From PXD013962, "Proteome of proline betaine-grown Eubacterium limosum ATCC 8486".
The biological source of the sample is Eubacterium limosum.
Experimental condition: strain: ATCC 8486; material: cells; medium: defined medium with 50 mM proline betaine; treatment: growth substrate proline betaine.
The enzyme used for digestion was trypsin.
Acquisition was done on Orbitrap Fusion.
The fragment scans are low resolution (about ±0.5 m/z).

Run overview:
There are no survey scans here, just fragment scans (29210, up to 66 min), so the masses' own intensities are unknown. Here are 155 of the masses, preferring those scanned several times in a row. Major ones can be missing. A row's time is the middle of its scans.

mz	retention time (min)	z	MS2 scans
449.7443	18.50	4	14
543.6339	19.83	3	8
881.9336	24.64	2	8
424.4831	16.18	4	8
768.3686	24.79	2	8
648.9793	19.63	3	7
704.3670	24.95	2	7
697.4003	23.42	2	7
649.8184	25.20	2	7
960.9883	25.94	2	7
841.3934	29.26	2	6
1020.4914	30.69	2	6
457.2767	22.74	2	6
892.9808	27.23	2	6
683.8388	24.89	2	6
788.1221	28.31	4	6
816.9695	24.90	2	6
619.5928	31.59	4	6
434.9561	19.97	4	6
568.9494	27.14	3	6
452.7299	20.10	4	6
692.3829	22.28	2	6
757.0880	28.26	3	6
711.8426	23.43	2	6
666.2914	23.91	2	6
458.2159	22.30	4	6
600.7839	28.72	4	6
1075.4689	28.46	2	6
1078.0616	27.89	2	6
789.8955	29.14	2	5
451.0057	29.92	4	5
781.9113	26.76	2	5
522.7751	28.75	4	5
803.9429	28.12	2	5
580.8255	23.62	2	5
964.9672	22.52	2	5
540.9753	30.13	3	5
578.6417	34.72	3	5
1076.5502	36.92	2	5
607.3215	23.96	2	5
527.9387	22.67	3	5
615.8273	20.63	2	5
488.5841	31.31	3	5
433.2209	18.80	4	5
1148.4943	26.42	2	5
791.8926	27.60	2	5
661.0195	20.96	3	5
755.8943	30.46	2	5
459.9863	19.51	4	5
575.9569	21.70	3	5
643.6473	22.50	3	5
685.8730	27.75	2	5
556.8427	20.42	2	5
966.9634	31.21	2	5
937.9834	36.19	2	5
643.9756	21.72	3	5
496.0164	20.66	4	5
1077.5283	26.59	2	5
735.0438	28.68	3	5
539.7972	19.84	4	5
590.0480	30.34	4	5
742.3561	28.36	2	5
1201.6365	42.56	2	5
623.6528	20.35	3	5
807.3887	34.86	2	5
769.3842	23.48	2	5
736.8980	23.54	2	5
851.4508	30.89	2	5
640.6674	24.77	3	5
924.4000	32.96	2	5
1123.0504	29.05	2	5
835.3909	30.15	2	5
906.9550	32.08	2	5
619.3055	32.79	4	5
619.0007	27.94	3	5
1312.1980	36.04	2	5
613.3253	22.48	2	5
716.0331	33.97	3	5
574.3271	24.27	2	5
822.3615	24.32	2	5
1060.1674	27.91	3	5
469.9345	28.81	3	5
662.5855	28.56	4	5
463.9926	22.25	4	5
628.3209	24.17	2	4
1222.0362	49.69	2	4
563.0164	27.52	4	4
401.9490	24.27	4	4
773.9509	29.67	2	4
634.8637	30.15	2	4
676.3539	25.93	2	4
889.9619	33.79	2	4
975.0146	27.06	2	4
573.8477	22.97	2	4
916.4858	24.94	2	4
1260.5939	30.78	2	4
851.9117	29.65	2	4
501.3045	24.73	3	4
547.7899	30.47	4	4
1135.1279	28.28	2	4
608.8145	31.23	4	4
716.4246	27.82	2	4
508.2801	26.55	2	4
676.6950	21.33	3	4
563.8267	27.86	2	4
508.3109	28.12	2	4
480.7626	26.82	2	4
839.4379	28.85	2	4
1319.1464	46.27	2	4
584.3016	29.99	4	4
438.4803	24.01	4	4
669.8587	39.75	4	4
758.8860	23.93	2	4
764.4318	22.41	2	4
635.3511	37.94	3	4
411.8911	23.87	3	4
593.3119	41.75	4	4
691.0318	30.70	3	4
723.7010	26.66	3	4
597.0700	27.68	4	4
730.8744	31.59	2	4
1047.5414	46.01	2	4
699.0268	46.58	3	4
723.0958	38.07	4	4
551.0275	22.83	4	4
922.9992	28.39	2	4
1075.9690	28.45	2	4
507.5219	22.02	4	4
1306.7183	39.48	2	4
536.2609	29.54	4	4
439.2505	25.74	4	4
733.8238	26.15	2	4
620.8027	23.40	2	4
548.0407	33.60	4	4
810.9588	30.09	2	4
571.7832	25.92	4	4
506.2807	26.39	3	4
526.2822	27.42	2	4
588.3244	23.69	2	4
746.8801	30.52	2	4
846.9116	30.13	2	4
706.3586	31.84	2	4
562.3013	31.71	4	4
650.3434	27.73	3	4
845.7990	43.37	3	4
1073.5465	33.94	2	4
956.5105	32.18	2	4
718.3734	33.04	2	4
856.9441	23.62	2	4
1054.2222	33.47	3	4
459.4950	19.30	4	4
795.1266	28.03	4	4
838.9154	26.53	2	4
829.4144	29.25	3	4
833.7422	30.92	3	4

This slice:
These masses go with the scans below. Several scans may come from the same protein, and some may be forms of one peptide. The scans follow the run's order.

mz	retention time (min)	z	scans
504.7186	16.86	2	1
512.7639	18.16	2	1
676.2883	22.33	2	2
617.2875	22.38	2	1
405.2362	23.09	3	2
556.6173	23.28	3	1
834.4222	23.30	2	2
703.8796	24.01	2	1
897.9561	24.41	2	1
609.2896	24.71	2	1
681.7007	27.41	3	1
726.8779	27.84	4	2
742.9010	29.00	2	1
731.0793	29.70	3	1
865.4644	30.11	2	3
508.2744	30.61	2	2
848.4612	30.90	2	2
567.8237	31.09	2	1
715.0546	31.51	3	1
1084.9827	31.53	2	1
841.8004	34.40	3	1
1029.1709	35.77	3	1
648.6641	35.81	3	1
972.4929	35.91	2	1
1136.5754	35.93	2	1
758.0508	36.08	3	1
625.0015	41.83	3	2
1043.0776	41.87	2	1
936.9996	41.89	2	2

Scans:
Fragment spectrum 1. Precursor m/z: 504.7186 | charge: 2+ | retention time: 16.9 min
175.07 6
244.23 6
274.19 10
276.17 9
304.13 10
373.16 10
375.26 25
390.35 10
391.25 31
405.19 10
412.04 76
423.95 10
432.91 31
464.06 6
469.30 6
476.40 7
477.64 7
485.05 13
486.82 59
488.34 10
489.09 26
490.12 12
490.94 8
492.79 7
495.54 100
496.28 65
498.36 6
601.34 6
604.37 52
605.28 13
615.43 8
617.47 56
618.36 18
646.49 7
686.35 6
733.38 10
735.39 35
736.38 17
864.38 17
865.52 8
Sequences that fit: {"M(+15.99)QDEVNEK": 0.99}
From: PcfB family protein (ELLFYP34_00145, A0A6N3EVL4)
Fragment annotation: y3 at 390.35; y5 at 618.36; b3 at 391.25; b3-H2O at 373.16; b2 or y2 at 276.17; y6 or b6 at 733.38; precursor-H2O^2 at 495.54

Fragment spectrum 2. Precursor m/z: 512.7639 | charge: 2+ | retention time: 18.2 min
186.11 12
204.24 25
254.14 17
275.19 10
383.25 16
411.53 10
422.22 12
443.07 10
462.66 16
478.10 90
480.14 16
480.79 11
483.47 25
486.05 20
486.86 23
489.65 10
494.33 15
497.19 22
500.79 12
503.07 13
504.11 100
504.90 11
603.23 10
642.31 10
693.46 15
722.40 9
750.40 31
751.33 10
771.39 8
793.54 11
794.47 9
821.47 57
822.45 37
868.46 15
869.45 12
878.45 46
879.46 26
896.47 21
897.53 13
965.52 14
Sequences that fit: {"RPEGYFAGK": 0.99}
From: UDP-N-acetylenolpyruvoylglucosamine reductase (murB, A0AAC9QVK2)
Fragment annotation: y2 at 204.24; y3 at 275.19; y6 at 642.31; y7 at 771.39; y8 at 868.46; b2 at 254.14; b3 at 383.25; b5 at 603.23; b6 at 750.40; b7 at 821.47; b8 at 878.45; y2-H2O at 186.11; a6 at 722.40; y4 or b4-H2O at 422.22; precursor-H2O^2 at 504.11; b6 isotope at 751.33; b7 isotope at 822.45; b8 isotope at 879.46

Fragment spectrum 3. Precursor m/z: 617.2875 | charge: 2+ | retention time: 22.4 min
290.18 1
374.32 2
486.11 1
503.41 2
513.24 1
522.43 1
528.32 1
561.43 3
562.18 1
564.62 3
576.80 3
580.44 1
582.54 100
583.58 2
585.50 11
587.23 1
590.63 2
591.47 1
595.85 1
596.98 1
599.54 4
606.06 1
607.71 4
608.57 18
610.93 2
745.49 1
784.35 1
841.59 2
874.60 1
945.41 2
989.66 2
Sequences that fit: {"M(+15.99)PDEELENIK": 0.90}
From: Acyl carrier protein (acpP, A0AAC9QW15)
Fragment annotation: y3 at 374.32; y4 at 503.41; y5-NH3 at 599.54; precursor-H2O^2 at 608.57

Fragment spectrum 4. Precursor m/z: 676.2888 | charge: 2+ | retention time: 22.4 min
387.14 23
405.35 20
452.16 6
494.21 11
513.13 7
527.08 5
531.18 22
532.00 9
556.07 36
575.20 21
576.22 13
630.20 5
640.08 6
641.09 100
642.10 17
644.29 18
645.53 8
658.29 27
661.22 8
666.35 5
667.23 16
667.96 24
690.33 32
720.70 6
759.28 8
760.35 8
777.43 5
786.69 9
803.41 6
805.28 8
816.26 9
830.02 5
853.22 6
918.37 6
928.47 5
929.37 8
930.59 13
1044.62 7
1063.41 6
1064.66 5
Sequences that fit: {"EC(+57.02)GSDLDGIEEK": 0.99}
From: Exodeoxyribonuclease 7 small subunit (xseB, A0A1H0LVB9)
Fragment annotation: y3 at 405.35; y5 at 575.20; y6 at 690.33; y7 at 803.41; y8 at 918.37; b7 at 777.43; y3-H2O at 387.14; y10-H2O at 1044.62; b5-H2O at 531.18; b6-H2O at 644.29; b7-H2O at 759.28; b8-H2O at 816.26; b9-H2O at 929.37; precursor-H2O^2 at 667.23; b5-H2O isotope at 532.00

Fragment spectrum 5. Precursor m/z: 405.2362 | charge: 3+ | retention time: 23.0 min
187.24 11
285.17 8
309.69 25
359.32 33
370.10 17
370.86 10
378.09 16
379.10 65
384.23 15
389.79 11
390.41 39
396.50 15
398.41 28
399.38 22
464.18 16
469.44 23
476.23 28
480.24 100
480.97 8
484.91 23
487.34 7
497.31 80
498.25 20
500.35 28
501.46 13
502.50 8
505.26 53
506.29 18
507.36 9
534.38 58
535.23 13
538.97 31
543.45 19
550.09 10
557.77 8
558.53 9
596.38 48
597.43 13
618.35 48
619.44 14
Sequences that fit: {"HFLVVLDKDK": 0.99}
From: Prolyl-tRNA editing protein proX (B2M23_17585, A0AAC9QWT7)
Fragment annotation: y3 at 390.41; y4 at 505.26; y5 at 618.35; y5^2 at 309.69; y6^2 at 359.32; y9^2 at 538.97; b2 at 285.17; b4 at 497.31; b5 at 596.38; b9^2 at 534.38; y4-H2O at 487.34; b4 isotope at 498.25; y4 isotope at 506.29; b5 isotope at 597.43; y5 isotope at 619.44

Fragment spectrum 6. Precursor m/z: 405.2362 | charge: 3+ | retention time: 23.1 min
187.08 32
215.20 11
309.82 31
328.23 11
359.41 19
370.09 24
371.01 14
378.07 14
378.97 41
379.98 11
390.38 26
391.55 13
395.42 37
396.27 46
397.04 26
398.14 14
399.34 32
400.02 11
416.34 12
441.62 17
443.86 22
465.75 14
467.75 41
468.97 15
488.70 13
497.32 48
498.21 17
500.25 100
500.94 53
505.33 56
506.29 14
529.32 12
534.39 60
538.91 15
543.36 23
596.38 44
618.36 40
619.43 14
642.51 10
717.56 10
Same precursor as scan 5 and at about the same time. The peaks in common include that scan's b5, b9^2, y3, y4, y5, y5^2, y6^2 and y9^2.
Sequences that fit: {"HFLVVLDKDK": 0.99}
From: Prolyl-tRNA editing protein proX (B2M23_17585, A0AAC9QWT7)
Fragment annotation: y3 at 390.38; y4 at 505.33; y5 at 618.36; y5^2 at 309.82; y6 at 717.56; y6^2 at 359.41; y9^2 at 538.91; b4 at 497.32; b5 at 596.38; b9^2 at 534.39; precursor-H2O^3 at 399.34; b4 isotope at 498.21; y4 isotope at 506.29; y5 isotope at 619.43

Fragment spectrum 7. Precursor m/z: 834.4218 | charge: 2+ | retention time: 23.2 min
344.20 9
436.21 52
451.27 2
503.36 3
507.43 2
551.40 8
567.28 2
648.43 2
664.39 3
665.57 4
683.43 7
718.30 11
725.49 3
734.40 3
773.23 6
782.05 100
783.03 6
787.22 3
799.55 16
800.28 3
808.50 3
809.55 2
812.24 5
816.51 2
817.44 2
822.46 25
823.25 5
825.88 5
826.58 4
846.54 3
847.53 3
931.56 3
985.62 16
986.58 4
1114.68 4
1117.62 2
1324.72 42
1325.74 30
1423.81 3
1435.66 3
Sequences that fit: {"SKQPLEYPSAGSTFR": 0.90}
From: UDP-N-acetylenolpyruvoylglucosamine reductase (murB, A0AAC9QVK2)
Fragment annotation: y5 at 567.28; y7 at 725.49; y8 at 822.46; y9 at 985.62; y10 at 1114.68; y12 at 1324.72; b3 at 344.20; b6 at 683.43; b7 at 846.54; y13-NH3 at 1435.66; y14-H2O^2 at 782.05; y13-H2O^2 or y13-NH3^2 at 718.30; y9 isotope at 986.58; y12 isotope at 1325.74

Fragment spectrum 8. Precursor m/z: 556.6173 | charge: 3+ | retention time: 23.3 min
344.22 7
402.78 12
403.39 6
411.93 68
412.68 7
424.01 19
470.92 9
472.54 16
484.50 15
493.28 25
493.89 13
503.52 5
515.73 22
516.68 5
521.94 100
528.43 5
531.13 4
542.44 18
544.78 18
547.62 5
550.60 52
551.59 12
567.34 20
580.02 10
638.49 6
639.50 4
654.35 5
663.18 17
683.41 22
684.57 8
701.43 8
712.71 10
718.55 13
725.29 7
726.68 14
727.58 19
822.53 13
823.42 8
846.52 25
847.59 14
The same neutral mass as scan 7, in a different charge state and at about the same time. The peaks in common include scan 7's b3, b6, b7, y5, y7 and y8.
Sequences that fit: {"SKQPLEYPSAGSTFR": 0.99}
From: UDP-N-acetylenolpyruvoylglucosamine reductase (murB, A0AAC9QVK2)
Fragment annotation: y5 at 567.34; y6 at 638.49; y7 at 725.29; y8 at 822.53; y8^2 at 411.93; y12^2 at 663.18; b3 at 344.22; b6 at 683.41; b7 at 846.52; b7^2 at 424.01; b8^2 at 472.54; b9^2 at 515.73; b11^2 at 580.02; b10-H2O^2 at 542.44; y9^2 or y4-NH3 at 493.28; b6 isotope at 684.57; y8 isotope at 823.42; b7 isotope at 847.59

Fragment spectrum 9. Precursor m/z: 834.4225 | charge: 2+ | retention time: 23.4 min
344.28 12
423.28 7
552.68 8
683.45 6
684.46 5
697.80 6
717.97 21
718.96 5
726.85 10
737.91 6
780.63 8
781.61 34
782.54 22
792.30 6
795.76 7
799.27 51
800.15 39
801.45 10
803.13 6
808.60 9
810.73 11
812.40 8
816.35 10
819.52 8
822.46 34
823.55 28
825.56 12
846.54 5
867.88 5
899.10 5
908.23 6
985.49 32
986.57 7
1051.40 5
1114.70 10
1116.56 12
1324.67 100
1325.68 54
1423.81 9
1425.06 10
The same neutral mass as scan 8, at another charge and at about the same time. Shared peaks include that scan's b3, b6, b7 and y8.
Sequences that fit: {"SKQPLEYPSAGSTFR": 0.90}
From: UDP-N-acetylenolpyruvoylglucosamine reductase (murB, A0AAC9QVK2)
Fragment annotation: y8 at 822.46; y9 at 985.49; y10 at 1114.70; y12 at 1324.67; y13^2 at 726.85; b3 at 344.28; b6 at 683.45; b7 at 846.54; y13-H2O^2 at 717.97; precursor-H2O^2 at 825.56; y9 isotope at 986.57; y12 isotope at 1325.68

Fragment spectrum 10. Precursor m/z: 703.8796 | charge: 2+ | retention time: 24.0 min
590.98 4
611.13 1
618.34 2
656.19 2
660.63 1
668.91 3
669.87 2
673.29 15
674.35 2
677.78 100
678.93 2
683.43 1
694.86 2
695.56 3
Sequences that fit: {"LINATDKDEFLK": 0.60}
From: Fructose-specific PTS transporter subunit EIIC (B2M23_13045, A0AAC9W3Z9), if the peptide is right
Fragment annotation: y10^2 at 590.98

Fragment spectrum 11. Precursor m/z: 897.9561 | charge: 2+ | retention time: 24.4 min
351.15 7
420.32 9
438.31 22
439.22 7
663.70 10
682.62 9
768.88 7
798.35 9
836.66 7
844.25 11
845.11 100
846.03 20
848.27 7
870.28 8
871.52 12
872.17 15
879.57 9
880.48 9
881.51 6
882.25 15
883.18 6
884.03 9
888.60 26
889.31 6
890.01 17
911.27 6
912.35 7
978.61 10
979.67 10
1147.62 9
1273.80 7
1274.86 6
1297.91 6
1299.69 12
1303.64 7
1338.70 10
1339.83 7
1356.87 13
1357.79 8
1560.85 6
Sequences that fit: {"EEQGTTGIGEGIAIPHGK picked at isotope +1": 0.60}
From: Fructose-specific PTS transporter subunit EIIC (B2M23_13045, A0AAC9W3Z9), if the peptide is right
Fragment annotation: y4 at 438.31; y10 at 978.61; b14 at 1356.87; y4-H2O at 420.32; b8-H2O at 798.35; b14-H2O at 1338.70; precursor-H2O^2 at 888.60; y4 isotope at 439.22; b14 isotope at 1357.79

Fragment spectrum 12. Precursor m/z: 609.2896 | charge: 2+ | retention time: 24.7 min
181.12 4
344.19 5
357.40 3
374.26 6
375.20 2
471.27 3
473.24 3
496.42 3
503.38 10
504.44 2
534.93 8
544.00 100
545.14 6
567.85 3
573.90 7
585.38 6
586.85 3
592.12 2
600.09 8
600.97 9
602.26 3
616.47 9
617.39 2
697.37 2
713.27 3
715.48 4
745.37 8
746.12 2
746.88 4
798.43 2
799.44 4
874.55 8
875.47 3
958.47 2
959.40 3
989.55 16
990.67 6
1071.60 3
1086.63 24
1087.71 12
Sequences that fit: {"MPDEELENIK": 0.99}
From: Acyl carrier protein (acpP, A0AAC9QW15)
Fragment annotation: y3 at 374.26; y4 at 503.38; y5 at 616.47; y6 at 745.37; y7 at 874.55; y8 at 989.55; y9 at 1086.63; y9^2 at 544.00; b3 at 344.19; b4 at 473.24; b5 at 602.26; b6 at 715.48; b8 at 958.47; b9 at 1071.60; b6-H2O at 697.37; y4 isotope at 504.44; y5 isotope at 617.39; y7 isotope at 875.47; y8 isotope at 990.67; y9 isotope at 1087.71

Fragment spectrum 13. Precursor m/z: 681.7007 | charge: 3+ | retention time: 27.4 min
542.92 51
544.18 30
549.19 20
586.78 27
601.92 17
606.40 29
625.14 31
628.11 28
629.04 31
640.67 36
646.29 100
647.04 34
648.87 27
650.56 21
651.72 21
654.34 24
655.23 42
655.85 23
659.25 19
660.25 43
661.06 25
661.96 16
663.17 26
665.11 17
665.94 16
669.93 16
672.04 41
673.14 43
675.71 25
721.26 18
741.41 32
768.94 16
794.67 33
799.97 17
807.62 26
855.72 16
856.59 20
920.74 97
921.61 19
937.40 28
Sequences that fit: {"VADGIHKPEELISHALEGK": 0.90}
From: Fructose-specific PTS transporter subunit EIIC (B2M23_13045, A0AAC9W3Z9)
Fragment annotation: y6 at 654.34; y7 at 741.41; y10^2 at 549.19; y14^2 at 794.67; y17^3 at 625.14; b7 at 721.26; b17^2 at 920.74

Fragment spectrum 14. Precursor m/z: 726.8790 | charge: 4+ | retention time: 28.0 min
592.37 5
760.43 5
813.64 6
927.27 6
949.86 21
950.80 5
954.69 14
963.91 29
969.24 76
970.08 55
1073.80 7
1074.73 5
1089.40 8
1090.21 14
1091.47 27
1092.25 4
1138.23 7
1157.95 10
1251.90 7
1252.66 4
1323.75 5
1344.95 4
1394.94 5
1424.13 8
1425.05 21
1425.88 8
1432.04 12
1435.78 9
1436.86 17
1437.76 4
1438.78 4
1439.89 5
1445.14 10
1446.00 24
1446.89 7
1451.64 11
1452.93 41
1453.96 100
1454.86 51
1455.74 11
Sequences that fit: unknown

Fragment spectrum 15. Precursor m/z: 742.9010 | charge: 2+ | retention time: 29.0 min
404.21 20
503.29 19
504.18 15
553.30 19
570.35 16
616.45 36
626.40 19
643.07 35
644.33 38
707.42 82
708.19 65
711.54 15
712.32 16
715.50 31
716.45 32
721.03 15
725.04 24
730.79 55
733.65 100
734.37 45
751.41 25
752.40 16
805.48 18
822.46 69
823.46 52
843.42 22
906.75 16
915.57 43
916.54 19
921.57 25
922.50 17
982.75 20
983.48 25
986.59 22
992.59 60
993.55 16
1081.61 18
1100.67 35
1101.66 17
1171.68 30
Sequences that fit: {"AEIANADAIIVAADK": 0.99}
From: Fructose-specific PTS transporter subunit EIIC (B2M23_13045, A0AAC9W3Z9)
Fragment annotation: y4 at 404.21; y5 at 503.29; y6 at 616.45; y9 at 915.57; y10 at 986.59; y11 at 1100.67; y12 at 1171.68; y13^2 at 643.07; y14^2 at 707.42; b6 at 570.35; b11 at 1081.61; y7-H2O at 711.54; b6-NH3 at 553.30; precursor-H2O^2 at 733.65; y9 isotope at 916.54; y11 isotope at 1101.66

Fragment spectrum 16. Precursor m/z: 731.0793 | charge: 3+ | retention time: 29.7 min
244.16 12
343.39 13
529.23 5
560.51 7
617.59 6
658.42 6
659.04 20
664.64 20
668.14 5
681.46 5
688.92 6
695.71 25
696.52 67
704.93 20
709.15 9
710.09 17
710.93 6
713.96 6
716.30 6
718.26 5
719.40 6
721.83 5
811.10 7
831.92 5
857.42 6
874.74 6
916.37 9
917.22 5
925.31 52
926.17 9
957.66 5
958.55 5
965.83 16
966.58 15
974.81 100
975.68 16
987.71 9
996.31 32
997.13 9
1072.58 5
Sequences that fit: {"VTPLRPSLVGVNTQEAWVPK": 0.90}
From: FAD-dependent oxidoreductase (B2M23_19180, A0AAC9QXS3)
Fragment annotation: y2 at 244.16; y3 at 343.39; y4 at 529.23; y7 at 857.42; y9 at 1072.58; y18^2 at 996.31; b11^2 at 560.51; b12^2 at 617.59; b13^2 at 668.14; b16^2 at 831.92; b17^2 at 925.31; b18^2 at 974.81; b18-H2O^2 at 965.83

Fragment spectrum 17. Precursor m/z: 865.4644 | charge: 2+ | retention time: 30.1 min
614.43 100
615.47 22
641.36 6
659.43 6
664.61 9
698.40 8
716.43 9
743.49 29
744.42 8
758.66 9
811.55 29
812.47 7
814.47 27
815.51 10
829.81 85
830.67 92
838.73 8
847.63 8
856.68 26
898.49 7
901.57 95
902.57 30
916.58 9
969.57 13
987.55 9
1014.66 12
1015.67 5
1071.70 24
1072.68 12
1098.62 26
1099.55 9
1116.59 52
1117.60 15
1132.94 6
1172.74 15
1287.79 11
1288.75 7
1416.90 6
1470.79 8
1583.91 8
Sequences that fit: {"ITVEDTGISAEPGSLLK": 0.99}
From: UDP-N-acetylenolpyruvoylglucosamine reductase (murB, A0AAC9QVK2)
Fragment annotation: y6 at 614.43; y7 at 743.49; y8 at 814.47; y9 at 901.57; y10 at 1014.66; y11 at 1071.70; y12 at 1172.74; y13 at 1287.79; y14 at 1416.90; y15^2 at 758.66; b6 at 659.43; b7 at 716.43; b9 at 916.58; b10 at 987.55; b11 at 1116.59; b15 at 1470.79; b16 at 1583.91; b6-H2O at 641.36; b7-H2O at 698.40; b8-H2O at 811.55; b9-H2O at 898.49; b10-H2O at 969.57; b11-H2O at 1098.62; precursor-H2O^2 at 856.68; y6 isotope at 615.47; y7 isotope at 744.42; b8-H2O isotope at 812.47; y8 isotope at 815.51; y9 isotope at 902.57; y10 isotope at 1015.67; y11 isotope at 1072.68; b11-H2O isotope at 1099.55; b11 isotope at 1117.60; y13 isotope at 1288.75

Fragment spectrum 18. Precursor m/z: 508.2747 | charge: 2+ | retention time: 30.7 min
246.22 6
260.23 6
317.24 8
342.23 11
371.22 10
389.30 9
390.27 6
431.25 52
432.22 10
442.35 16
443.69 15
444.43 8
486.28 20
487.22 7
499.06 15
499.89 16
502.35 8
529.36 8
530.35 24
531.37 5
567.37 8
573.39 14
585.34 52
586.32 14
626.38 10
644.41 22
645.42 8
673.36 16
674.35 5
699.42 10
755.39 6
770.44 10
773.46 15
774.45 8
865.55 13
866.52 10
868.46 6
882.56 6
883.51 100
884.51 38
Sequences that fit: {"TVGDIVNALN": 0.99}
From: Acyl carrier protein (acpP, A0AAC9QW15)
Fragment annotation: y2 at 246.22; y3 at 317.24; y4 at 431.25; y5 at 530.35; b5 at 486.28; b6 at 585.34; b7 at 699.42; b8 at 770.44; b9 at 883.51; y6-NH3 at 626.38; b6-H2O at 567.37; b9-H2O at 865.55; y4 isotope at 432.22; b5 isotope at 487.22; y5 isotope at 531.37; b6 isotope at 586.32; b9 isotope at 884.51

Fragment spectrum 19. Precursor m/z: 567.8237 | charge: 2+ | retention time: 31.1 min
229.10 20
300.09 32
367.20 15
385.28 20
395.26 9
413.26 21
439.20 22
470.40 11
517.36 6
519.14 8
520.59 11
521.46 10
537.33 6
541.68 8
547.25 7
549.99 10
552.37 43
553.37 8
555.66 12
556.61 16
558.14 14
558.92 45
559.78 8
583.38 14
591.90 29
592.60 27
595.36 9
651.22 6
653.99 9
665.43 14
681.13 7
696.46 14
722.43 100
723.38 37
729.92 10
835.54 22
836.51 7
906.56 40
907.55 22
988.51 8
Sequences that fit: {"LDALGIIYEK": 0.99}
From: Prolyl-tRNA editing protein proX (B2M23_17585, A0AAC9QWT7)
Fragment annotation: y3 at 439.20; y4 at 552.37; y5 at 665.43; y6 at 722.43; y7 at 835.54; y8 at 906.56; b2 at 229.10; b3 at 300.09; b4 at 413.26; b5 at 470.40; b6 at 583.38; b7 at 696.46; b9 at 988.51; b4-H2O at 395.26; a4 at 385.28; precursor-H2O^2 at 558.92; y4 isotope at 553.37; y6 isotope at 723.38; y7 isotope at 836.51; y8 isotope at 907.55

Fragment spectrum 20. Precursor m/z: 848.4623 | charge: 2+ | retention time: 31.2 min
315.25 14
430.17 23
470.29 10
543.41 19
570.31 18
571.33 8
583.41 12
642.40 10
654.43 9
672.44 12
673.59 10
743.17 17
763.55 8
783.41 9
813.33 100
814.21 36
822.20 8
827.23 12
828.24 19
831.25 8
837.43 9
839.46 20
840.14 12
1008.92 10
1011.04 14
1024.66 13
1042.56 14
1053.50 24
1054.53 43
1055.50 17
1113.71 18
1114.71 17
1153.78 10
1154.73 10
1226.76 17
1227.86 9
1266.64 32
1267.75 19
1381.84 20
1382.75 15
Sequences that fit: {"VQEIIAEQLELDPAK": 0.99}
From: Acyl carrier protein (acpP, A0AAC9QW15)
Fragment annotation: y3 at 315.25; y4 at 430.17; y5 at 543.41; y6 at 672.44; y9 at 1042.56; y10 at 1113.71; y11 at 1226.76; b4 at 470.29; b5 at 583.41; b6 at 654.43; b7 at 783.41; b9 at 1024.66; b10 at 1153.78; b11 at 1266.64; b12 at 1381.84; precursor-H2O^2 at 839.46; y11 isotope at 1227.86; b11 isotope at 1267.75; b12 isotope at 1382.75

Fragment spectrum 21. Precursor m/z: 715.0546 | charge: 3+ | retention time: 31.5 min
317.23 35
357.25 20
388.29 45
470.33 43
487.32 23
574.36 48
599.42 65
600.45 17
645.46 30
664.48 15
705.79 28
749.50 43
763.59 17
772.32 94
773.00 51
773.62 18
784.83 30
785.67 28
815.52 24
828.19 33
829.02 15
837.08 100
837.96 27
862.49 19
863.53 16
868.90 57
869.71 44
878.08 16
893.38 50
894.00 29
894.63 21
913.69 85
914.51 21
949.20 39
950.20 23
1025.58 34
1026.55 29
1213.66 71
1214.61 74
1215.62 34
Sequences that fit: unidentified

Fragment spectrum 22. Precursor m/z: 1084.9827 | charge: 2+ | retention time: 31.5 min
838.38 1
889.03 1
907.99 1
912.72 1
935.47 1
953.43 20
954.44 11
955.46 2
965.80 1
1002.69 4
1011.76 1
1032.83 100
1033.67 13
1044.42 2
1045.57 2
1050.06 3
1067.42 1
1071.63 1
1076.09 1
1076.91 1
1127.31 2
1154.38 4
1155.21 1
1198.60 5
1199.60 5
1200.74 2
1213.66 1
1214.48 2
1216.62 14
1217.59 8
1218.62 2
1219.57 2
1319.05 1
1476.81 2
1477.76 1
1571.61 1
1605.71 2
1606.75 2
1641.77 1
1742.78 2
Sequences that fit: {"VTILTADNQEMPYEGETEE": 0.90}
From: Exodeoxyribonuclease 7 small subunit (xseB, A0A1H0LVB9)
Fragment annotation: y8 at 953.43; b11 at 1216.62; b14 at 1605.71; b11-H2O at 1198.60; b11-NH3 at 1199.60; y8 isotope at 954.44; b11-NH3 isotope at 1200.74; b11 isotope at 1217.59; b14 isotope at 1606.75

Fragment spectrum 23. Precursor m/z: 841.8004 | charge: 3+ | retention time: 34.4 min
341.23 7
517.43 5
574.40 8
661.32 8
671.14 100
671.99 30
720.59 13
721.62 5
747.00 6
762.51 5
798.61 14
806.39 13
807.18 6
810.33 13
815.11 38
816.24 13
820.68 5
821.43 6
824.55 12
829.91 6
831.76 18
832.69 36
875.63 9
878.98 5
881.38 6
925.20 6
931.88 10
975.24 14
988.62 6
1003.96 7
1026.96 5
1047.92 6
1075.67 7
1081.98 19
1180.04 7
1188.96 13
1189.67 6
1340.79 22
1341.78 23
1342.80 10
Sequences that fit: {"GLALHVTSLQDINTAIITSGGVDVK picked at isotope +1": 0.90}
From: FAD-dependent oxidoreductase (B2M23_19180, A0AAC9QXS3)
Fragment annotation: y5 at 517.43; y6 at 574.40; y7 at 661.32; y8 at 762.51; y9 at 875.63; y10 at 988.62; b16^2 at 824.55; b17^2 at 881.38; b18^2 at 931.88; b19^2 at 975.24; b20^2 at 1003.96; b22^2 at 1081.98; b24^2 at 1188.96; y21-H2O^2 at 1075.67

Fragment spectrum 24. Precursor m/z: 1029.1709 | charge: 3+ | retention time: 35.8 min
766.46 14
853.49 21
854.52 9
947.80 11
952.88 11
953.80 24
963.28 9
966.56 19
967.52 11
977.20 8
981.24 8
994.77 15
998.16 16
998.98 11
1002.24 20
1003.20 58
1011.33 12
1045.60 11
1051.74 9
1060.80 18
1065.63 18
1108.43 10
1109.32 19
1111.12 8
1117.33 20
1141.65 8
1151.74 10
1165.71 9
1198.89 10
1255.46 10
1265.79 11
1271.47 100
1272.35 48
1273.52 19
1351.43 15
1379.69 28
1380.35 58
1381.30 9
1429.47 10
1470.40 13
Sequences that fit: {"DLVGC(+57.02)PNLGVHPC(+57.02)DNTATVVLSYEDLVK": 0.90}
From: Prolyl-tRNA editing protein proX (B2M23_17585, A0AAC9QWT7)
Fragment annotation: y6 at 766.46; y7 at 853.49; y8 at 966.56; y9 at 1065.63; y11 at 1265.79; y20^2 at 1109.32; y21^2 at 1165.71; y23^2 at 1271.47; y24^2 at 1351.43; y25^2 at 1379.69; y26^2 at 1429.47; b19^2 at 1011.33; b20^2 at 1060.80; b21^2 at 1117.33; b27^2 at 1470.40; b19-H2O^2 at 1002.24; b20-H2O^2 at 1051.74; b22-H2O^2 at 1151.74; y7 isotope at 854.52; y8 isotope at 967.52

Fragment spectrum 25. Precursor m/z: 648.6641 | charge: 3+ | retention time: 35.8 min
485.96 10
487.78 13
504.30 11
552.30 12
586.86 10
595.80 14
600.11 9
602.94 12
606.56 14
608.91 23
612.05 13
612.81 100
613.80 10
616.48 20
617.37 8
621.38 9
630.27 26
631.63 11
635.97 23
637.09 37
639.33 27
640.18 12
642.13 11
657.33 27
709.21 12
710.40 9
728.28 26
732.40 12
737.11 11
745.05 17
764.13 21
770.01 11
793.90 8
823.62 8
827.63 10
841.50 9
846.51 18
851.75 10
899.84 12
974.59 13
Sequences that fit: {"LETIAEALEQNDLDLEK": 0.99}
From: Exodeoxyribonuclease 7 small subunit (xseB, A0A1H0LVB9)
Fragment annotation: y4 at 504.30; y6 at 732.40; y7 at 846.51; y8 at 974.59; y8^2 at 487.78; y9^2 at 552.30; y10^2 at 608.91; y12^2 at 709.21; y15^2 at 851.75; b6 at 657.33; b7 at 728.28; b8 at 841.50; b9^2 at 485.96; b6-H2O at 639.33; b6-H2O isotope at 640.18

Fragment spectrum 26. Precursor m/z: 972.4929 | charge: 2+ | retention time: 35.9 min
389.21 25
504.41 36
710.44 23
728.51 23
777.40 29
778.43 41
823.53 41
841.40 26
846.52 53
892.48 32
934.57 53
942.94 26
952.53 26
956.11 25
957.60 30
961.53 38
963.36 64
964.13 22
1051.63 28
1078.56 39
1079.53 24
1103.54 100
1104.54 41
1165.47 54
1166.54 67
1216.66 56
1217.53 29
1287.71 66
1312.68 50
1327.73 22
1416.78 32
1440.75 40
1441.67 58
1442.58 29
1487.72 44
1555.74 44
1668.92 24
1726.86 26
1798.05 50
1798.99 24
Same neutral mass as scan 25, in a different charge state and at about the same time. Recurring here: that scan's b7, b8, y4 and y7.
Sequences that fit: {"LETIAEALEQNDLDLEK": 0.99}
From: Exodeoxyribonuclease 7 small subunit (xseB, A0A1H0LVB9)
Fragment annotation: y3 at 389.21; y4 at 504.41; y7 at 846.52; y9 at 1103.54; y10 at 1216.66; y11 at 1287.71; y12 at 1416.78; y13 at 1487.72; b7 at 728.51; b8 at 841.40; b12 at 1327.73; b13 at 1440.75; b14 at 1555.74; b15 at 1668.92; b16 at 1798.05; b7-H2O at 710.44; b8-H2O at 823.53; b9-H2O at 952.53; precursor-H2O^2 at 963.36; y9 isotope at 1104.54; y10 isotope at 1217.53; b16 isotope at 1798.99

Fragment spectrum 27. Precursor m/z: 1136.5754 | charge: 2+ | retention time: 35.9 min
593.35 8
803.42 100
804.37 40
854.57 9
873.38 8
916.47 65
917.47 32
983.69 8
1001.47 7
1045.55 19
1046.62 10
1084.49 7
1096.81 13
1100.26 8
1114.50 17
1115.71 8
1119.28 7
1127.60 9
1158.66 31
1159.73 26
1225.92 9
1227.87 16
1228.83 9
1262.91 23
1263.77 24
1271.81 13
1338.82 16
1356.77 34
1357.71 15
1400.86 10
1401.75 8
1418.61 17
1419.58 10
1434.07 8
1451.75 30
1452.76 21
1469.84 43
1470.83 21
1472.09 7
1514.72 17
Sequences that fit: {"SIEVVTEGGEILELPIEEC(+57.02)R": 0.90}
From: UDP-N-acetylenolpyruvoylglucosamine reductase (murB, A0AAC9QVK2)
Fragment annotation: y4 at 593.35; y6 at 803.42; y7 at 916.47; y8 at 1045.55; y9 at 1158.66; y10 at 1271.81; y11 at 1400.86; y13 at 1514.72; b10 at 1001.47; b11 at 1114.50; b13 at 1356.77; b14 at 1469.84; b9-H2O at 854.57; b13-H2O at 1338.82; b14-H2O at 1451.75; precursor-H2O^2 at 1127.60; y6 isotope at 804.37; y7 isotope at 917.47; y8 isotope at 1046.62; y9 isotope at 1159.73; b13 isotope at 1357.71; y11 isotope at 1401.75; b14-H2O isotope at 1452.76; b14 isotope at 1470.83

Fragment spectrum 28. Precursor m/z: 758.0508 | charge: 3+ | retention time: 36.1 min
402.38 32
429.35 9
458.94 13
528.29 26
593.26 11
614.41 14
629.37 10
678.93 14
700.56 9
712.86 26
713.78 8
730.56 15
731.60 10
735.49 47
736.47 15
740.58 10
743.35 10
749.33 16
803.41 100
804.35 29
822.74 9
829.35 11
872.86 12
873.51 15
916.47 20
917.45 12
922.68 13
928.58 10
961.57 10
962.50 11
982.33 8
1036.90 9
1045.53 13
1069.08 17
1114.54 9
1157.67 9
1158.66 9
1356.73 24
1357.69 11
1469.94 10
Same neutral mass as scan 27, in a different charge state and at about the same time. Recurring here: scan 27's b11, b13, b14, y4, y6, y7, y8 and y9.
Sequences that fit: {"SIEVVTEGGEILELPIEEC(+57.02)R": 0.99}
From: UDP-N-acetylenolpyruvoylglucosamine reductase (murB, A0AAC9QVK2)
Fragment annotation: y4 at 593.26; y6 at 803.41; y6^2 at 402.38; y7 at 916.47; y7^2 at 458.94; y8 at 1045.53; y9 at 1158.66; y14^2 at 822.74; y15^2 at 872.86; y16^2 at 922.68; y18^2 at 1036.90; b4 at 429.35; b5 at 528.29; b6 at 629.37; b11 at 1114.54; b12^2 at 614.41; b13 at 1356.73; b13^2 at 678.93; b14 at 1469.94; b14^2 at 735.49; y6 isotope at 804.35; y7 isotope at 917.45; b13 isotope at 1357.69

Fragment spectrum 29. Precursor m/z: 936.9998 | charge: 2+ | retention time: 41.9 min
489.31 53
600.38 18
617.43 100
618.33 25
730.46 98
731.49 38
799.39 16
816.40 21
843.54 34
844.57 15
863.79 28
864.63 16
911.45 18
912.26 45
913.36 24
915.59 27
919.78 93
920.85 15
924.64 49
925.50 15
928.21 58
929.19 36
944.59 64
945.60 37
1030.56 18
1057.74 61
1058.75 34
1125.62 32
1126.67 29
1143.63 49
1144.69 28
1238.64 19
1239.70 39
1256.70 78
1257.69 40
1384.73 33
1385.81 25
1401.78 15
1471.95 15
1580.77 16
Sequences that fit: {"DNATADDIITLIQTIQK": 0.90}
From: UDP-N-acetylenolpyruvoylglucosamine reductase (murB, A0AAC9QVK2)
Fragment annotation: y4 at 489.31; y5 at 617.43; y6 at 730.46; y7 at 843.54; y8 at 944.59; y9 at 1057.74; y13 at 1471.95; b8 at 816.40; b10 at 1030.56; b11 at 1143.63; b12 at 1256.70; b13 at 1384.73; y5-NH3 at 600.38; b8-NH3 at 799.39; b9-H2O at 911.45; b12-H2O at 1238.64; b15-H2O at 1580.77; precursor-H2O^2 at 928.21; y5 isotope at 618.33; y6 isotope at 731.49; y7 isotope at 844.57; y8 isotope at 945.60; y9 isotope at 1058.75; b11 isotope at 1144.69; b12 isotope at 1257.69; b13 isotope at 1385.81

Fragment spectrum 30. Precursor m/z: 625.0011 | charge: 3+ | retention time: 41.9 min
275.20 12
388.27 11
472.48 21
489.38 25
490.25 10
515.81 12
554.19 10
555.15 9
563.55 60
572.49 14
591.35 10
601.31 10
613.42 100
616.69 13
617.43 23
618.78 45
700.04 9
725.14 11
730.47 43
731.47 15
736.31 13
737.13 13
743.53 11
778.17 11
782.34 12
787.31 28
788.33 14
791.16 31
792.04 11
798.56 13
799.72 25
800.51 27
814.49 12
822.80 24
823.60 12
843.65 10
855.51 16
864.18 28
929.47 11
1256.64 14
The same neutral mass as scan 29, at another charge and at about the same time. Shared peaks include scan 29's b12, y4, y5, y6 and y7.
Sequences that fit: {"DNATADDIITLIQTIQK": 0.99}
From: UDP-N-acetylenolpyruvoylglucosamine reductase (murB, A0AAC9QVK2)
Fragment annotation: y2 at 275.20; y3 at 388.27; y4 at 489.38; y5 at 617.43; y6 at 730.47; y7 at 843.65; y13^2 at 736.31; y14^2 at 787.31; y15^2 at 822.80; b9 at 929.47; b10^2 at 515.81; b11^2 at 572.49; b12 at 1256.64; b14^2 at 743.53; b16^2 at 864.18; y14-H2O^2 at 778.17; b11-H2O^2 at 563.55; b15-H2O^2 at 791.16; y4 isotope at 490.25; y6 isotope at 731.47

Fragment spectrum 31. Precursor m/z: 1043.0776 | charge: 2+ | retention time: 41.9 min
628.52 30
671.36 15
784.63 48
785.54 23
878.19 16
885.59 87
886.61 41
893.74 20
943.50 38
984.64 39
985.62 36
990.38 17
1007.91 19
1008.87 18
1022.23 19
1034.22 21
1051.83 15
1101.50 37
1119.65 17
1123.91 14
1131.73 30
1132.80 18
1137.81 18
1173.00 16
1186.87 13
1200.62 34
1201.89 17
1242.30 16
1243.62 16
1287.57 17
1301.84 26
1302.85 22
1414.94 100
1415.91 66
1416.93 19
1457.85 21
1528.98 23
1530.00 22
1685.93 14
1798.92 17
Sequences that fit: {"SIVQENPWFVTGVNLLLR": 0.99}
From: UDP-N-acetylenolpyruvoylglucosamine reductase (murB, A0AAC9QVK2)
Fragment annotation: y5 at 628.52; y7 at 784.63; y8 at 885.59; y9 at 984.64; y10 at 1131.73; y12 at 1414.94; y13 at 1528.98; y15^2 at 893.74; y16^2 at 943.50; b6 at 671.36; b9 at 1101.50; b10 at 1200.62; b11 at 1301.84; b13 at 1457.85; precursor-H2O^2 at 1034.22; y7 isotope at 785.54; y8 isotope at 886.61; y10 isotope at 1132.80; b11 isotope at 1302.85; y12 isotope at 1415.91; y13 isotope at 1530.00

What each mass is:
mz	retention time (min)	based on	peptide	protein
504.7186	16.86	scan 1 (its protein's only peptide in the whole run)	M(+15.99)QDEVNEK	PcfB family protein (A0A6N3EVL4) (rests on one peptide)
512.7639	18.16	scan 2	RPEGYFAGK	murB
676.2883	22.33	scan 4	EC(+57.02)GSDLDGIEEK	xseB
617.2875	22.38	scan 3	M(+15.99)PDEELENIK	acpP
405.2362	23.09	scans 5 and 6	HFLVVLDKDK	Prolyl-tRNA editing protein proX (A0AAC9QWT7)
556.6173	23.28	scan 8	SKQPLEYPSAGSTFR	murB
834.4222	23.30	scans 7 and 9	SKQPLEYPSAGSTFR	murB
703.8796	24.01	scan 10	LINATDKDEFLK (uncertain)	Fructose-specific PTS transporter subunit EIIC (A0AAC9W3Z9), if the peptide is right
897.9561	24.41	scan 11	EEQGTTGIGEGIAIPHGK picked at isotope +1 (uncertain)	Fructose-specific PTS transporter subunit EIIC (A0AAC9W3Z9), if the peptide is right
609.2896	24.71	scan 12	MPDEELENIK	acpP
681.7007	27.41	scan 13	VADGIHKPEELISHALEGK	Fructose-specific PTS transporter subunit EIIC (A0AAC9W3Z9)
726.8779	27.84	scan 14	unassigned	-
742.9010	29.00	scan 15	AEIANADAIIVAADK	Fructose-specific PTS transporter subunit EIIC (A0AAC9W3Z9)
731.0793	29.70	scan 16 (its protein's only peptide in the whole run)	VTPLRPSLVGVNTQEAWVPK	FAD-dependent oxidoreductase (A0AAC9QXS3) (rests on one peptide)
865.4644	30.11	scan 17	ITVEDTGISAEPGSLLK	murB
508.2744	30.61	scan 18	TVGDIVNALN	acpP
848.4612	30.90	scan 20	VQEIIAEQLELDPAK	acpP
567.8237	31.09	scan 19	LDALGIIYEK	Prolyl-tRNA editing protein proX (A0AAC9QWT7)
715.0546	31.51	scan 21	unassigned	-
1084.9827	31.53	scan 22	VTILTADNQEMPYEGETEE	xseB
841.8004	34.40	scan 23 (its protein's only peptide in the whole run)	GLALHVTSLQDINTAIITSGGVDVK picked at isotope +1	FAD-dependent oxidoreductase (A0AAC9QXS3) (rests on one peptide)
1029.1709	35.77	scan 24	DLVGC(+57.02)PNLGVHPC(+57.02)DNTATVVLSYEDLVK	Prolyl-tRNA editing protein proX (A0AAC9QWT7)
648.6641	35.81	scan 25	LETIAEALEQNDLDLEK	xseB
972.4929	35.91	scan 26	LETIAEALEQNDLDLEK	xseB
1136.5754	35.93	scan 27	SIEVVTEGGEILELPIEEC(+57.02)R	murB
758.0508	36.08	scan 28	SIEVVTEGGEILELPIEEC(+57.02)R	murB
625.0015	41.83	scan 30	DNATADDIITLIQTIQK	murB
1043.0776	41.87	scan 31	SIVQENPWFVTGVNLLLR	murB
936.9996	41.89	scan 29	DNATADDIITLIQTIQK	murB

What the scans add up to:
- Scans 2, 7, 8, 9, 17, 27, 28, 29, 30 and 31: 6 peptides of UDP-N-acetylenolpyruvoylglucosamine reductase (murB, A0AAC9QVK2). These scans cover residues 92-108, 153-172, 178-195, 215-238 and 267-283 of its 302 residues.
- Scans 3, 12, 18 and 20: 3 peptides of Acyl carrier protein (acpP, A0AAC9QW15). These scans cover residues 8-22 and 55-74 of its 74 residues.
- Scans 4, 22, 25 and 26: 3 peptides of Exodeoxyribonuclease 7 small subunit (xseB, A0A1H0LVB9). These scans cover residues 13-29 and 43-73 of its 73 residues.
- Scans 5, 6, 19 and 24: 3 peptides of Prolyl-tRNA editing protein proX (B2M23_17585, A0AAC9QWT7). These scans cover residues 10-19, 56-65 and 120-147 of its 161 residues.
- Scans 13 and 15: 2 peptides of Fructose-specific PTS transporter subunit EIIC (B2M23_13045, A0AAC9W3Z9). These scans cover residues 243-257 and 274-292 of its 670 residues. Scans 10 and 11 may belong here too.
- Scans 16 and 23: 2 peptides of FAD-dependent oxidoreductase (B2M23_19180, A0AAC9QXS3). These scans cover residues 191-210 and 339-363 of its 412 residues.